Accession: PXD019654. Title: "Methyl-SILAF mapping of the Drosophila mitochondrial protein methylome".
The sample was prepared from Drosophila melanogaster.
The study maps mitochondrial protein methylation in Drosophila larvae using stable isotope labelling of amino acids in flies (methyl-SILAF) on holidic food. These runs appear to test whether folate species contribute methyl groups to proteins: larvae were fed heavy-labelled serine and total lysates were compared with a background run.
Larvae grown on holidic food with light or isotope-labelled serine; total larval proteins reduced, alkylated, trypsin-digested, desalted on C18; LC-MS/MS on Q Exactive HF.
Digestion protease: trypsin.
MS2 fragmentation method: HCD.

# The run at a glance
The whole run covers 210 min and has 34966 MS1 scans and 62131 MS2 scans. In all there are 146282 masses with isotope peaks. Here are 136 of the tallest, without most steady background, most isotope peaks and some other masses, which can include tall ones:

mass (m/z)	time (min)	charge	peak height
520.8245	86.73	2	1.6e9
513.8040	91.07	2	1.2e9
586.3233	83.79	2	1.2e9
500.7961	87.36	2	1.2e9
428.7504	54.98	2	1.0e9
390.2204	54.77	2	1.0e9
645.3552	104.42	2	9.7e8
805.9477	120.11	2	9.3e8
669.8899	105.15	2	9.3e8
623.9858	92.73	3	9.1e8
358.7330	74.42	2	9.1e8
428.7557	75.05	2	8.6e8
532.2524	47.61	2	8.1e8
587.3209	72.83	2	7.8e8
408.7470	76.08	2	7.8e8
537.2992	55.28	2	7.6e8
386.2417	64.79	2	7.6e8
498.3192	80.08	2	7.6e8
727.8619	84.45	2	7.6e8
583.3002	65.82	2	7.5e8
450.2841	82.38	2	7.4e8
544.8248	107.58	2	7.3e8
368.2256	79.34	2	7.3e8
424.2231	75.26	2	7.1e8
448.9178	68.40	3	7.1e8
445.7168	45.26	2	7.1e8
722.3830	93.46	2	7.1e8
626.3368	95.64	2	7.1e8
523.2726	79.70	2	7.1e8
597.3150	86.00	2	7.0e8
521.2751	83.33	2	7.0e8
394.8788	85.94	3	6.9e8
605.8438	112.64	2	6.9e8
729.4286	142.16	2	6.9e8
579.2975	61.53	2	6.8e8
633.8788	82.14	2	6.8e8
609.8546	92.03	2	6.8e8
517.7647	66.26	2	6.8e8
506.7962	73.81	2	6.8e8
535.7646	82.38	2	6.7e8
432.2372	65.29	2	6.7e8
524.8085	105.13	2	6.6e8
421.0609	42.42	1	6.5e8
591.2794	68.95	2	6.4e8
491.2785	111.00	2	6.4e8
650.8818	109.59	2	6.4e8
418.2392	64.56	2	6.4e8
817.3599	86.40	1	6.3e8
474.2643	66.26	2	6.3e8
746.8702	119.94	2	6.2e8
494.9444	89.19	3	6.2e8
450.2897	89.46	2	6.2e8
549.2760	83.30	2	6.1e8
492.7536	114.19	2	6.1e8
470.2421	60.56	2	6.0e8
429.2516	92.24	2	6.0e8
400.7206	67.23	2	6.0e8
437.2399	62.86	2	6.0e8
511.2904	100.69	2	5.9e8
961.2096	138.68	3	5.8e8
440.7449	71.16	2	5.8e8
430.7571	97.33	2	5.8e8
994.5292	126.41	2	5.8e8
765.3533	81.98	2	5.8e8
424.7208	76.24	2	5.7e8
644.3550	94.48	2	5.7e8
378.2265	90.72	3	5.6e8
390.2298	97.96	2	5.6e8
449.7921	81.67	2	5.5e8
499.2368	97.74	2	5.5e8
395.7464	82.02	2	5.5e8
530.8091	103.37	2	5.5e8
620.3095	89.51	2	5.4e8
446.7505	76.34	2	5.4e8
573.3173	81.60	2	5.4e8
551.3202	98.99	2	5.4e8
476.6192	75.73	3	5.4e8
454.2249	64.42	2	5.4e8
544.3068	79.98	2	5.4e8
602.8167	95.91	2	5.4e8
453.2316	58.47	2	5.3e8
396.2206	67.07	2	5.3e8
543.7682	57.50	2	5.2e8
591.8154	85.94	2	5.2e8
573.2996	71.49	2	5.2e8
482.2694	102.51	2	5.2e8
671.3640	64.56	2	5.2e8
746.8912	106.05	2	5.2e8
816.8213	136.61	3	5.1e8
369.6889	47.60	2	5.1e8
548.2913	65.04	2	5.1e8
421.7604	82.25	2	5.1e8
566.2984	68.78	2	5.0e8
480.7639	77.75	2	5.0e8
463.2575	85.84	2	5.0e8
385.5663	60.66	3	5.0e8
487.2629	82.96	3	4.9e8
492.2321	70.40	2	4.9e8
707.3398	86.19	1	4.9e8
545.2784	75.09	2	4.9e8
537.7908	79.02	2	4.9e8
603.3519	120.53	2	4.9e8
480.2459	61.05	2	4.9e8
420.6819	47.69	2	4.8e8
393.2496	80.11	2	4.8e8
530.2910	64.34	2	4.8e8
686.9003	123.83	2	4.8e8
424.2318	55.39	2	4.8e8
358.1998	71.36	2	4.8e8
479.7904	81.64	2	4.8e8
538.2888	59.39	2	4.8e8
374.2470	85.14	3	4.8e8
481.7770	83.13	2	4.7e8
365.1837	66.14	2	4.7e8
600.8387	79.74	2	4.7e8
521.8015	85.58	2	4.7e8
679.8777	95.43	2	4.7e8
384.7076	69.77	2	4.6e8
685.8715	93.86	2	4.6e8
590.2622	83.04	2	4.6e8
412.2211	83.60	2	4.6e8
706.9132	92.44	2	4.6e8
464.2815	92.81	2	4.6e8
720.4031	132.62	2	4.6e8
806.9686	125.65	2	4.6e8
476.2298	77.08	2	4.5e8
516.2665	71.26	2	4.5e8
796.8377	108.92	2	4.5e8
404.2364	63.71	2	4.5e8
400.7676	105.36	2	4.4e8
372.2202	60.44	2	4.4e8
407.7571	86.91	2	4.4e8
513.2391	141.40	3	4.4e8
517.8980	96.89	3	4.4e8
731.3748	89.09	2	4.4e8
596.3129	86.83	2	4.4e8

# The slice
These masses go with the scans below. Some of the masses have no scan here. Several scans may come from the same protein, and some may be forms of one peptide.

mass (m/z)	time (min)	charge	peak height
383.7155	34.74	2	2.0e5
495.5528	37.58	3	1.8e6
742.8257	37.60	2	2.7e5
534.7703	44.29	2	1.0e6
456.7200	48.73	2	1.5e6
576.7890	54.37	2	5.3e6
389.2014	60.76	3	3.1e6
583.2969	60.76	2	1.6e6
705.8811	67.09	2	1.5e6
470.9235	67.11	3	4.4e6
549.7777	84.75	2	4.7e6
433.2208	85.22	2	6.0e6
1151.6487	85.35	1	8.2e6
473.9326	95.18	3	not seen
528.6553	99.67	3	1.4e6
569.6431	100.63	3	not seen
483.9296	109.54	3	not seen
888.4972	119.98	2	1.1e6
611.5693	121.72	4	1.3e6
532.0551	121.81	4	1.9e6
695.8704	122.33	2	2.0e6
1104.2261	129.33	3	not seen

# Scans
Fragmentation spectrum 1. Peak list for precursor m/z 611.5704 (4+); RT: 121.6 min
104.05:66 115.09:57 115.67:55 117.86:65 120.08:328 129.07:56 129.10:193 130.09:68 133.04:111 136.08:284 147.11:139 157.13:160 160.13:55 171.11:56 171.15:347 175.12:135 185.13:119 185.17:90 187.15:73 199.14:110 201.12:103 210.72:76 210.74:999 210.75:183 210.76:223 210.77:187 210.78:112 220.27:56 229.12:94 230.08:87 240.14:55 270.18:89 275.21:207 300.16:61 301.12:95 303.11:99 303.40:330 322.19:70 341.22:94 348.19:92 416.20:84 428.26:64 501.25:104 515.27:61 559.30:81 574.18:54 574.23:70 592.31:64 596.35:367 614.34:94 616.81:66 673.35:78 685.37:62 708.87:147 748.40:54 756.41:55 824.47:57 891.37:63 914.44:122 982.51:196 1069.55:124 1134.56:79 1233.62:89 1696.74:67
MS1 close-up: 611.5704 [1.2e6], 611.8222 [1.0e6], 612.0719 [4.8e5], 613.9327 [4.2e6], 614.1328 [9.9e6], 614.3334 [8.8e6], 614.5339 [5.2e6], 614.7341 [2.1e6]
Call: VVAAC[+57.0215]LANDIALYSPHTAWDKK
Reliability: 0.99
Source protein: NIF3-like protein 1 (anon-35F/36A, Q9NK57)
Ions assigned: a_2 (171.15); imm Y (136.08); y_2 (275.21); y_8 (982.51); y_1-H2O (129.10); y_12^2+ (708.87); y_1 (147.11); y_9 (1069.55); b_9 (914.44); imm C(cam) (133.04); b_2 (199.14); b_5 (501.25); internal-AAC[+57.0215] (303.11); internal-AND (301.12); b_4 (341.22); b_6 (614.34); internal-ALY (348.19); b_3 (270.18); internal-AAC[+57.0215]L (416.20); y_11^2+ (673.35); y_1-NH3 (130.09); y_10^2+ (616.81); b_7 (685.37); internal-DIA (300.16); y_13-H2O^2+ (756.41); y_6 (748.40)

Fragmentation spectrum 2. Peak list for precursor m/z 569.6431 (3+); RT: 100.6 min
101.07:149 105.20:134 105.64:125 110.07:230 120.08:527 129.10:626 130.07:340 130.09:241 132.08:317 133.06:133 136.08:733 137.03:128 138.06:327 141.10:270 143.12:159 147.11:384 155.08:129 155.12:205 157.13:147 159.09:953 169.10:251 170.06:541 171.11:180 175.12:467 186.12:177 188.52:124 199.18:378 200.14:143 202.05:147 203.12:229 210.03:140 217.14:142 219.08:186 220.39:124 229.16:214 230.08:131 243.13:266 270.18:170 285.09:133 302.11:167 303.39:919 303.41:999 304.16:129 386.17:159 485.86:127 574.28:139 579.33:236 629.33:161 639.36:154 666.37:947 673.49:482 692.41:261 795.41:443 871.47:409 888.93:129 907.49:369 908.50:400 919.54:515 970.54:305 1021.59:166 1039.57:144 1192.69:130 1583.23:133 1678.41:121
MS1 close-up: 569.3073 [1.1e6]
Call: WDNVGLLIEPHREK via the M+1 peak
Reliability: 0.90
Source protein: NIF3-like protein 1 (anon-35F/36A, Q9NK57)
Ions assigned: imm W (159.09); y_5 (666.37); y_1-H2O (129.10); y_6 (795.41); y_7 (908.50); y_1 (147.11); y_1-NH3 (130.09); imm H (110.07); internal-VGL (270.18); b_2 (302.11); y_8 (1021.59); internal-DNVG (386.17)

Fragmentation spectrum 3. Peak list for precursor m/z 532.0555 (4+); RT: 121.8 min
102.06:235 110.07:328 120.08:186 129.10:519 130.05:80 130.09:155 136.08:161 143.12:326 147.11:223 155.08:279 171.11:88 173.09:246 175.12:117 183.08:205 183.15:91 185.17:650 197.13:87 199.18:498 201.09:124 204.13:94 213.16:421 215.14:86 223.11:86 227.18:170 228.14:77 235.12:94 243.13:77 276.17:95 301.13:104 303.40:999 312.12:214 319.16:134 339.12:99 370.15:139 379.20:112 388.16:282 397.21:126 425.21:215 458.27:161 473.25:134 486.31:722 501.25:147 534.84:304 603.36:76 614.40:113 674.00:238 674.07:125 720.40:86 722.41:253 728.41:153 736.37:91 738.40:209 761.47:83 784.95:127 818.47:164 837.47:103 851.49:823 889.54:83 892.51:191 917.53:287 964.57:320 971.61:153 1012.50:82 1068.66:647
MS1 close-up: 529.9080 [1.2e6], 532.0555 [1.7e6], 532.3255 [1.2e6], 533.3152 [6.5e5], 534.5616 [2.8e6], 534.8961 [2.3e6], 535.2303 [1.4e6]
Call: EAELIISYHPPIFKPLTR via the M+1 peak
Reliability: 0.99
Source protein: NIF3-like protein 1 (anon-35F/36A, Q9NK57)
Ions assigned: y_4 (486.31); y_9 (1068.66); imm H (110.07); y_9^2+ (534.84); internal-SYH (388.16); a_2 (173.09); a_1 (102.06); b_4-H2O (425.21); b_3-H2O (312.12); b_7-H2O (738.40); b_2-H2O (183.08); imm F (120.08); imm Y (136.08); y_12^2+ (728.41); y_8 (971.61); internal-ISYH (501.25); internal-SYH-H2O (370.15); y_13^2+ (784.95); b_2 (201.09); y_1 (175.12); y_5 (614.40); y_2 (276.17); y_6 (761.47); y_10^2+ (603.36)

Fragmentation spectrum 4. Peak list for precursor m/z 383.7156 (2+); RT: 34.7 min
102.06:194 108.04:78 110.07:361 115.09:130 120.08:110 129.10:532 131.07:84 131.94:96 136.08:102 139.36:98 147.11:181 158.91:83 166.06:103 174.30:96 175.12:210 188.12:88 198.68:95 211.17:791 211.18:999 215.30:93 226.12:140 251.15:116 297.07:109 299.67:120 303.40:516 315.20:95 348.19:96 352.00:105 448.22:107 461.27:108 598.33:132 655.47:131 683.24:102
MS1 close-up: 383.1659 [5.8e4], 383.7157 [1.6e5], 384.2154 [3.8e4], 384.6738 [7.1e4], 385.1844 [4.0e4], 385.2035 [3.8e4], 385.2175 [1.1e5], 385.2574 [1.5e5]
Call: APHLSNK
Reliability: 0.80
Source protein: Protein disulfide-isomerase (ERp60, Q3YMU0), if the peptide is right
Ions assigned: y_1-H2O (129.10); imm H (110.07); y_1 (147.11); y_5 (598.33); y_5^2+ (299.67); y_4 (461.27); y_3 (348.19)

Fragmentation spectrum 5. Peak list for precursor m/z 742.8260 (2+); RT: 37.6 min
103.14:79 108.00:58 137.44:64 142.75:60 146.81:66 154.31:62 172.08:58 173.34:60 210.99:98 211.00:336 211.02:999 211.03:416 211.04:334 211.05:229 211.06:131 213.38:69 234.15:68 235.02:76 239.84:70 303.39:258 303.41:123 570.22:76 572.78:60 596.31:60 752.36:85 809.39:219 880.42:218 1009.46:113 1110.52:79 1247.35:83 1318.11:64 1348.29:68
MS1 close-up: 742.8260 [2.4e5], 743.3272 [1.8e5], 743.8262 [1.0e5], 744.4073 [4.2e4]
Call: VDC[+57.0215]TEAGKETC[+57.0215]SK
Reliability: 0.99
Source protein: Protein disulfide-isomerase (ERp60, Q3YMU0)
Ions assigned: y_7 (809.39); y_8 (880.42); y_9 (1009.46); y_6 (752.36); y_10 (1110.52); y_2 (234.15)

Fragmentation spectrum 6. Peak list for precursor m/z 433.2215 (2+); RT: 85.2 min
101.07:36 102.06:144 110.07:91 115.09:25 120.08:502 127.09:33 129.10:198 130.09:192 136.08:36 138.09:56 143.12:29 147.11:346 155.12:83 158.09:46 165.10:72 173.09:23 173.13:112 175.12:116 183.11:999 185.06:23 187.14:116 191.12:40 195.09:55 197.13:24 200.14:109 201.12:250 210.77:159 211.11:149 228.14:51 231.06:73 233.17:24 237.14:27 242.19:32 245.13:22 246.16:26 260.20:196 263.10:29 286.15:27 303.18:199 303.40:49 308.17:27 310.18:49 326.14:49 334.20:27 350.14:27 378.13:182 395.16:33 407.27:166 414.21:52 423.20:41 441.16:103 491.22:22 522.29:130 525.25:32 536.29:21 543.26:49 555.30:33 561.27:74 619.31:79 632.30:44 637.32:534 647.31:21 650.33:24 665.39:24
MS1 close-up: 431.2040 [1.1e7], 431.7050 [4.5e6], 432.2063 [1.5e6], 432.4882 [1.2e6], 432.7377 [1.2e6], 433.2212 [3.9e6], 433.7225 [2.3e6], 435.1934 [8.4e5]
Call: EVDDFLK
Reliability: 0.99
Source protein: Protein disulfide-isomerase (ERp60, Q3YMU0)
Ions assigned: y_5 (637.32); imm F (120.08); y_1 (147.11); a_2 (201.12); y_1-H2O (129.10); y_2 (260.20); y_1-NH3 (130.09); internal-DDF (378.13); y_3 (407.27); b_2-H2O (211.11); a_1 (102.06); y_4 (522.29); b_4-H2O (441.16); y_5-H2O (619.31); internal-DD (231.06); b_3-H2O (326.14); y_2-H2O (242.19); internal-DF (263.10); internal-DDFL (491.22)

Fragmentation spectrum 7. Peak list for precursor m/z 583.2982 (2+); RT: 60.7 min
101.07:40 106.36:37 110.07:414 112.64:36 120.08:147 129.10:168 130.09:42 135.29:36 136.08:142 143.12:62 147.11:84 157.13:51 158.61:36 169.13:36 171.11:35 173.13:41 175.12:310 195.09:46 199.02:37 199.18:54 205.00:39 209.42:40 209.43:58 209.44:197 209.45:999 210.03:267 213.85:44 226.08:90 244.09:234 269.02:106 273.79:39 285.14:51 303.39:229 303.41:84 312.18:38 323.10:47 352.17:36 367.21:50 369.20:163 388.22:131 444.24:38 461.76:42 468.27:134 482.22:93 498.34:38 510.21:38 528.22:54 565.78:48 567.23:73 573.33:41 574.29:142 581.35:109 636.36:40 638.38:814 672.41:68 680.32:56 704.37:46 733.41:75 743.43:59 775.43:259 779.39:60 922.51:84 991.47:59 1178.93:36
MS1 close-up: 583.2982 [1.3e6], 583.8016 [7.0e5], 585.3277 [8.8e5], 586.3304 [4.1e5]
Call: ENFHGLVGHR
Reliability: 0.99
Source protein: Protein disulfide-isomerase (ERp60, Q3YMU0)
Ions assigned: y_6 (638.38); imm H (110.07); y_1 (175.12); y_7 (775.43); b_2 (244.09); y_3 (369.20); imm F (120.08); p-H2O^2+ (574.29); y_4 (468.27); y_7^2+ (388.22); y_5 (581.35); b_2-H2O (226.08); y_8 (922.51); b_5-H2O (567.23); internal-GL-CO (143.12); b_7-H2O (779.39); b_9 (991.47); b_6-H2O (680.32); b_4 (528.22); internal-FH (285.14); internal-HG (195.09); y_8^2+ (461.76); b_4-H2O (510.21); y_2 (312.18); y_3-NH3 (352.17); internal-GL (171.11)

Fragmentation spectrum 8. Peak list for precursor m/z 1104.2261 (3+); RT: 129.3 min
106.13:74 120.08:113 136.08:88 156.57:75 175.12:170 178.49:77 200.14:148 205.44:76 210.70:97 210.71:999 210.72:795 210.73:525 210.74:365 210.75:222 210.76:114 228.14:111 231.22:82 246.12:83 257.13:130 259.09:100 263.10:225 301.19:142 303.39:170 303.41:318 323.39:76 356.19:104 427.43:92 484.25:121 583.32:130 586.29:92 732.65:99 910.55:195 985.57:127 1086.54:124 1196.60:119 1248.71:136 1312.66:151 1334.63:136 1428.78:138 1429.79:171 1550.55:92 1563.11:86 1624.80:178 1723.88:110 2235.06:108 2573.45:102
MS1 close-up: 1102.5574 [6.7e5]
Call: no confident match

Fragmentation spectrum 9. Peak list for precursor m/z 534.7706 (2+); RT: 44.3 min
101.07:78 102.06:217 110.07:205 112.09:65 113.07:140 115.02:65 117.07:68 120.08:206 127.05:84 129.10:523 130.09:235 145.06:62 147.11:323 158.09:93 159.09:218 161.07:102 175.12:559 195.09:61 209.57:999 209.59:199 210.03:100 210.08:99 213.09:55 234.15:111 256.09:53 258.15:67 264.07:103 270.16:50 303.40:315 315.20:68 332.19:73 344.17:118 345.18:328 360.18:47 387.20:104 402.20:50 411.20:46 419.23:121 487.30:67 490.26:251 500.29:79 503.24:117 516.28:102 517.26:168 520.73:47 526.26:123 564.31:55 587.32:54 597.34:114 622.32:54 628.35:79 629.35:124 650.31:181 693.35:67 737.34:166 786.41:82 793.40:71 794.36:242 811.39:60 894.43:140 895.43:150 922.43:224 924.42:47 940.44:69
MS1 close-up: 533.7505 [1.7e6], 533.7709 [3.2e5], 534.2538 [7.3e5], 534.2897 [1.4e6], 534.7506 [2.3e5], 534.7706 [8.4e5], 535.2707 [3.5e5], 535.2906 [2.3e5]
Call: RMNTFSGQK
Reliability: 0.99
Source protein: NIF3-like protein 1 (anon-35F/36A, Q9NK57)
Ions assigned: y_1-H2O (129.10); y_1 (147.11); b_7 (794.36); y_1-NH3 (130.09); b_8 (922.43); imm F (120.08); b_5 (650.31); b_6 (737.34); y_8-H2O isotope (895.43); y_8-H2O (894.43); p-NH3^2+ (526.26); y_4 (419.23); b_4 (503.24); imm Q (101.07); y_3 (332.19); y_2-NH3 (258.15); imm R-NH3 (112.09); a_5 (622.32); b_3 (402.20); b_6-H2O^2+ (360.18)

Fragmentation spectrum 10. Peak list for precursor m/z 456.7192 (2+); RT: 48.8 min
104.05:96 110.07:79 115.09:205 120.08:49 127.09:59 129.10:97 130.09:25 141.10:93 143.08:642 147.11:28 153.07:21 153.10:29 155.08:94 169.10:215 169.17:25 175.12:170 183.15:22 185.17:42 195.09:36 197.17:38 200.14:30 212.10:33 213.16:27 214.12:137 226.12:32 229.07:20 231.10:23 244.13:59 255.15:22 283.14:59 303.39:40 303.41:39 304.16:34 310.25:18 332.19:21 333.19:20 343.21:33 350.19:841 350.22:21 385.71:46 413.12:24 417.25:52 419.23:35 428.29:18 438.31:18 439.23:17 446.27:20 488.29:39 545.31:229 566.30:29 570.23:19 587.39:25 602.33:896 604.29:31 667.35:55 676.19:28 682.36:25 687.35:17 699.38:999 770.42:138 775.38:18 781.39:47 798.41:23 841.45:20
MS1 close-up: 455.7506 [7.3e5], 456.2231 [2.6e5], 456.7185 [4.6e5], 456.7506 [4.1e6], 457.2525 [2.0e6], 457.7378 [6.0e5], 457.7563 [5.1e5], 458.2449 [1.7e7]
Compared with scan 9, the neutral mass is about 156.10 Da lighter. Shared peaks include that scan's y_1, y_3 and y_4.
Call: MNTFSGQK
Reliability: 0.90
Source protein: NIF3-like protein 1 (anon-35F/36A, Q9NK57)
Ions assigned: y_1-H2O (129.10); imm M (104.05); y_6 (667.35); imm F (120.08); y_7 (781.39); y_4 (419.23); y_5 (566.30); y_1 (147.11); y_1-NH3 (130.09); y_3 (332.19); b_2-NH3 (229.07)

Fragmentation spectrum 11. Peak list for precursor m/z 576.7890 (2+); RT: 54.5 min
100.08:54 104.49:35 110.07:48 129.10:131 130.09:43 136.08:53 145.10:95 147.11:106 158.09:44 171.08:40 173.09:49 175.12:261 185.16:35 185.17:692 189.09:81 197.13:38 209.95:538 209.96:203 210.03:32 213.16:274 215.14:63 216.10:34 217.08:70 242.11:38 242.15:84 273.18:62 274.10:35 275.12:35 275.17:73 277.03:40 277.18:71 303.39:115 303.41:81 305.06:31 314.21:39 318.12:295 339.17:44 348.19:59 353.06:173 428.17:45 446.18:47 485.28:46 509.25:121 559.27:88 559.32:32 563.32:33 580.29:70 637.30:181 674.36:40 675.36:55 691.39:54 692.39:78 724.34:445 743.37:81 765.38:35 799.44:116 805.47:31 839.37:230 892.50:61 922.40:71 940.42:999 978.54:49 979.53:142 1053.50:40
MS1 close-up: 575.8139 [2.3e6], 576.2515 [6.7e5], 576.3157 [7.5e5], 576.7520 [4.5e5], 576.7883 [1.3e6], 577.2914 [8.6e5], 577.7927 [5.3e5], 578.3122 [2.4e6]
Call: VITDSGAGGGYR
Reliability: 0.99
Source protein: MIP10548p (CG15597-RA, C4XVF6)
Ions assigned: y_10 (940.42); a_2 (185.17); y_8 (724.34); b_2 (213.16); y_1 (175.12); y_9 (839.37); y_7 (637.30); y_5 (509.25); internal-TD-CO (189.09); y_10-H2O (922.40); internal-TD (217.08); y_6 (580.29); internal-IT (215.14); imm Y (136.08); y_1-NH3 (158.09); y_11 (1053.50); b_3 (314.21); internal-IT-H2O (197.13); internal-SGA (216.10)

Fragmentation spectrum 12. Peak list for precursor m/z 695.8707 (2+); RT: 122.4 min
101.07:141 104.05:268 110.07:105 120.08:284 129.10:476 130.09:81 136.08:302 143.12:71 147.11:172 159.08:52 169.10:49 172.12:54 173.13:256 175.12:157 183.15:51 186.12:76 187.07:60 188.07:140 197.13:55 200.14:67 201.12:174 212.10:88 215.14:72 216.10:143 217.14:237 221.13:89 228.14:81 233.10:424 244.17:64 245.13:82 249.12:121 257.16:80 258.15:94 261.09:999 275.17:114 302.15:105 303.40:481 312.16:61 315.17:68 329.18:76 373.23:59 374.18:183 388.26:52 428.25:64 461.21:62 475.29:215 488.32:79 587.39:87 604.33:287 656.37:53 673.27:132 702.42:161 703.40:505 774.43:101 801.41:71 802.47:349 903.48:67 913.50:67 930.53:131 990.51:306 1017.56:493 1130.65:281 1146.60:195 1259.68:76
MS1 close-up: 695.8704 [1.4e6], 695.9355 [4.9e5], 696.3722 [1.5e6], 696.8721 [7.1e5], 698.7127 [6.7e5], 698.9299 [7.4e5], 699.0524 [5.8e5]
Call: MELSQVVESLQK
Reliability: 0.99
Source protein: NIF3-like protein 1 (anon-35F/36A, Q9NK57)
Ions assigned: b_2 (261.09); y_6 (703.40); y_9 (1017.56); y_1-H2O (129.10); a_2 (233.10); y_7 (802.47); y_5 (604.33); y_10 (1130.65); imm M (104.05); internal-LS-CO (173.13); y_4 (475.29); b_3 (374.18); internal-LS (201.12); y_1 (147.11); internal-SQ (216.10); imm Q (101.07); y_8 (930.53); y_2 (275.17); y_2-NH3 (258.15); internal-QV (228.14); y_1-NH3 (130.09); y_2-H2O (257.16); y_11 (1259.68); internal-LSQ (329.18); internal-SQV (315.17); internal-QV-CO (200.14); y_8-NH3 (913.50); internal-LSQV (428.25); b_4 (461.21); y_3 (388.26)

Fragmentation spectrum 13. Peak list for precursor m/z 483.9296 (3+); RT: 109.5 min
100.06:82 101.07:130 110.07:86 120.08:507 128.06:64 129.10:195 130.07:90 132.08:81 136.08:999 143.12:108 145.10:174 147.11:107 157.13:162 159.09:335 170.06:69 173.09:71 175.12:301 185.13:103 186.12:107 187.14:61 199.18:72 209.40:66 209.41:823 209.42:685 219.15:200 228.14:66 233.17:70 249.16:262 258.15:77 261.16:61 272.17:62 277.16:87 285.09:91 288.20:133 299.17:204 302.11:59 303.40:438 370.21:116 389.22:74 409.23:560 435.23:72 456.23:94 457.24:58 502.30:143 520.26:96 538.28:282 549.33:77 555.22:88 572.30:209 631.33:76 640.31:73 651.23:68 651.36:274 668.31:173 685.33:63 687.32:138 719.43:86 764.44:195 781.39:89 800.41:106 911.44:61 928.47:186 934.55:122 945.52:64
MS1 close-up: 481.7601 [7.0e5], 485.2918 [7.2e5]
Call: WDNVGLLIEPHR via the M+1 peak
Reliability: 0.99
Source protein: NIF3-like protein 1 (anon-35F/36A, Q9NK57)
Ions assigned: y_3 (409.23); imm W (159.09); y_1 (175.12); y_4 (538.28); y_5 (651.36); y_6 (764.44); b_6-NH3 (668.31); y_8 (934.55); y_4-H2O (520.26); b_7-NH3 (781.39); b_5-NH3 (555.22); imm H (110.07); b_6 (685.33); b_2 (302.11)

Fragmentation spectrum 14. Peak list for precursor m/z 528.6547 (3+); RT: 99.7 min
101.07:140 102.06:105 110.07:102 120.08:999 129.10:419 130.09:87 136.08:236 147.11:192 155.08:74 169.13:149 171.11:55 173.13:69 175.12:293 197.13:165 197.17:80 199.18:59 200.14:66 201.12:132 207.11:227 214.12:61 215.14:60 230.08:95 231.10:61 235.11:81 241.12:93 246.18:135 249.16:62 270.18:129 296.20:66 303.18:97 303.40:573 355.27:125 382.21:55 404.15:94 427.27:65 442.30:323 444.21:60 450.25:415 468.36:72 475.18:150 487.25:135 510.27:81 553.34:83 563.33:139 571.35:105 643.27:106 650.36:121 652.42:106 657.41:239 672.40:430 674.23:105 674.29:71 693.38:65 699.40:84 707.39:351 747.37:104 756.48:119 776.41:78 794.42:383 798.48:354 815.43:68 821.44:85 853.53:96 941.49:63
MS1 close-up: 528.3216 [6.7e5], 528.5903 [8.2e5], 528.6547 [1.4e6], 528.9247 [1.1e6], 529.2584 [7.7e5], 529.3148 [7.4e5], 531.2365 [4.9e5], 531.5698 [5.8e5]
Call: KILLTNDLTEPVVK via the M+1 peak
Reliability: 0.99
Source protein: NIF3-like protein 1 (anon-35F/36A, Q9NK57)
Ions assigned: y_6 (672.40); y_1-H2O (129.10); b_7 (798.48); y_4 (442.30); y_1 (147.11); b_3-H2O^2+ (169.13); y_2 (246.18); b_3 (355.27); y_5 (571.35); imm E (102.06); y_1-NH3 (130.09); y_5-H2O (553.34); b_4 (468.36); y_3^2+ (173.13); internal-PVV (296.20); internal-LTND (444.21)

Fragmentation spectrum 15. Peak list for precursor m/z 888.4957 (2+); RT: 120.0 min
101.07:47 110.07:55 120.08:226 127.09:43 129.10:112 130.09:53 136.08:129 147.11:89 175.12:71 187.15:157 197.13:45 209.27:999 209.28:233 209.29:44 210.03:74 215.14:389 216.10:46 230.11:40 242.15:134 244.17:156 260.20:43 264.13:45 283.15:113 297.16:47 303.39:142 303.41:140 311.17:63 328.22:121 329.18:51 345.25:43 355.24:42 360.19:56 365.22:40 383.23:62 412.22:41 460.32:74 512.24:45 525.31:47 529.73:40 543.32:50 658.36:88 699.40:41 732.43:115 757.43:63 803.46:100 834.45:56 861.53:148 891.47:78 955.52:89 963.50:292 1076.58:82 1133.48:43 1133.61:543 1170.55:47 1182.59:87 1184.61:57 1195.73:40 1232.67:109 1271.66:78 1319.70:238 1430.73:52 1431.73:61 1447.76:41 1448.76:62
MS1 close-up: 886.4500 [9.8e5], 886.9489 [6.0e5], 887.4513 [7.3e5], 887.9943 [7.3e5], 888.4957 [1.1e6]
Call: TLIQSVGIC[+57.0215]AGSGASLLK via the M+1 peak
Reliability: 0.99
Source protein: NIF3-like protein 1 (anon-35F/36A, Q9NK57)
Ions assigned: y_12 (1133.61); b_2 (215.14); y_10 (963.50); y_14 (1319.70); a_2 (187.15); b_3 (328.22); y_8 (732.43); y_1-H2O (129.10); y_13 (1232.67); y_9 (803.46); y_1 (147.11); y_11 (1076.58); y_4 (460.32); internal-IQS-H2O (311.17); y_15 isotope (1448.76); y_15-NH3 isotope (1431.73); y_1-NH3 (130.09); y_15-NH3 (1430.73); internal-IQS (329.18); b_5 (543.32); imm Q (101.07); b_5-H2O (525.31); internal-AGS (216.10); b_2-H2O (197.13); y_2 (260.20); internal-LIQ (355.24); y_15 (1447.76); b_7 (699.40)

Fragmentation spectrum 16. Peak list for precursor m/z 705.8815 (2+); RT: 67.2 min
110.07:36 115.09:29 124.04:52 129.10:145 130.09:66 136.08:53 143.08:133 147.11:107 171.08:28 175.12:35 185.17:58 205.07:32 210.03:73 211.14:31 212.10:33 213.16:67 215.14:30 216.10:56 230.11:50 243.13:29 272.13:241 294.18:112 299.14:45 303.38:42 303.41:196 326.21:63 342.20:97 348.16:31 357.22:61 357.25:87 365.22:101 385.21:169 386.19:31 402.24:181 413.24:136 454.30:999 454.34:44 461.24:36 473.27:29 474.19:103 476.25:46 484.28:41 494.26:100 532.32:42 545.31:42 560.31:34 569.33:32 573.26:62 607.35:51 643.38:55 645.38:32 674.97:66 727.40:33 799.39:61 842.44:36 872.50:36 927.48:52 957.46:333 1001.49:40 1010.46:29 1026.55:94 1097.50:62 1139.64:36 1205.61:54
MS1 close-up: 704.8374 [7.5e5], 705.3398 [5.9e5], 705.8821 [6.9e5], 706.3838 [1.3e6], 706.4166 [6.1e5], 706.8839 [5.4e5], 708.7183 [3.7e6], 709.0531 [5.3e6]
Call: AAEIVKDDDPPIK
Reliability: 0.99
Source protein: Protein disulfide-isomerase (ERp60, Q3YMU0)
Ions assigned: y_4 (454.30); b_9 (957.46); b_3 (272.13); b_4 (385.21); y_1-H2O (129.10); internal-AEIV (413.24); b_2 (143.08); y_1 (147.11); internal-KDDD (474.19); internal-EIV (342.20); y_9 (1026.55); y_3 (357.25); internal-IV (213.16); y_1-NH3 (130.09); y_7 (799.39); a_4 (357.22); internal-IV-CO (185.17); y_8 (927.48); b_5 (484.28); y_10 (1139.64); b_8 (842.44); b_7 (727.40); y_5 (569.33); internal-PI (211.14); internal-EI-CO (215.14); internal-EI (243.13); a_2 (115.09)

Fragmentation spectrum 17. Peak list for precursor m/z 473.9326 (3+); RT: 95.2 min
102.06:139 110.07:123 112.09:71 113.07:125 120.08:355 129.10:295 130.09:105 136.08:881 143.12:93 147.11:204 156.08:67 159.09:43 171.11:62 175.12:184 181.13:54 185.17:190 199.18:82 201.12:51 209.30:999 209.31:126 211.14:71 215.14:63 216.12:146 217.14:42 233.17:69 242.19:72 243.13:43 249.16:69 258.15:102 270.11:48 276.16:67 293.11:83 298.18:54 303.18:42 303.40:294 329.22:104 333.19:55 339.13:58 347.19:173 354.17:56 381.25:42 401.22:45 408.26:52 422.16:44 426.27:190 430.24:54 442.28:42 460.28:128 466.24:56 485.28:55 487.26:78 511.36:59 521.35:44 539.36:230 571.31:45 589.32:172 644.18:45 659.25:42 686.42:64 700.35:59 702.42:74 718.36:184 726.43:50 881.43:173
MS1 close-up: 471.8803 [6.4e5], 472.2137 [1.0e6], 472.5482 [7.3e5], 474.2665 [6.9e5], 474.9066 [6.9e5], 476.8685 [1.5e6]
Call: KLSPIYEELAEK
Reliability: 0.99
Source protein: Protein disulfide-isomerase (ERp60, Q3YMU0)
Ions assigned: imm Y (136.08); y_1-H2O (129.10); b_5 (539.36); y_1 (147.11); b_4 (426.27); y_6 (718.36); y_3 (347.19); y_7 (881.43); y_5 (589.32); imm E (102.06); y_4 (460.28); y_1-NH3 (130.09); b_3 (329.22); y_2-H2O (258.15); b_6 (702.42); b_2 (242.19); y_2 (276.16); a_5 (511.36); y_6-H2O (700.35); internal-LSP (298.18); b_4-H2O (408.26); y_5-H2O (571.31); internal-YEE (422.16); b_5-H2O (521.35)

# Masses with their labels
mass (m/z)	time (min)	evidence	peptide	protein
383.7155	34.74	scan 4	APHLSNK (uncertain)	ERp60, if the peptide is right
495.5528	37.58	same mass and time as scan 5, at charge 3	VDC[+57.0215]TEAGKETC[+57.0215]SK	ERp60
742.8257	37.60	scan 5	VDC[+57.0215]TEAGKETC[+57.0215]SK	ERp60
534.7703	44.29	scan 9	RMNTFSGQK	anon-35F/36A
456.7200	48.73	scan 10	MNTFSGQK	anon-35F/36A
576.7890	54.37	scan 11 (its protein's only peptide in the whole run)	VITDSGAGGGYR	MIP10548p (C4XVF6) (rests on one peptide)
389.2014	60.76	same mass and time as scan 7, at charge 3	ENFHGLVGHR	ERp60
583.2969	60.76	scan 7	ENFHGLVGHR	ERp60
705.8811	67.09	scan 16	AAEIVKDDDPPIK	ERp60
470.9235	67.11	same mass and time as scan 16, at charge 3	AAEIVKDDDPPIK	ERp60
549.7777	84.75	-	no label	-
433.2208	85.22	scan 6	EVDDFLK	ERp60
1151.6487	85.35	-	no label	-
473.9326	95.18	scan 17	KLSPIYEELAEK	ERp60
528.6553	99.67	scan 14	KILLTNDLTEPVVK via the M+1 peak	anon-35F/36A
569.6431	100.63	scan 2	WDNVGLLIEPHREK via the M+1 peak	anon-35F/36A
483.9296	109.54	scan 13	WDNVGLLIEPHR via the M+1 peak	anon-35F/36A
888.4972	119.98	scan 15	TLIQSVGIC[+57.0215]AGSGASLLK via the M+1 peak	anon-35F/36A
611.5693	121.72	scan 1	VVAAC[+57.0215]LANDIALYSPHTAWDKK	anon-35F/36A
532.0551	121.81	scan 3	EAELIISYHPPIFKPLTR via the M+1 peak	anon-35F/36A
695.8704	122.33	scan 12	MELSQVVESLQK	anon-35F/36A
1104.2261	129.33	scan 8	no label	-

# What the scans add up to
- Scans 1, 2, 3, 9, 10, 12, 13, 14 and 15: 9 peptides of NIF3-like protein 1 (anon-35F/36A, Q9NK57). These scans cover residues 4-12, 32-45, 49-62, 68-85, 95-116, 156-167 and 185-202 of its 292 residues.
- Scans 5, 6, 7, 16 and 17: 5 peptides of Protein disulfide-isomerase (ERp60, Q3YMU0). These scans cover residues 64-76, 80-92, 233-242, 399-410 and 459-465 of its 489 residues. Scan 4 may belong here too.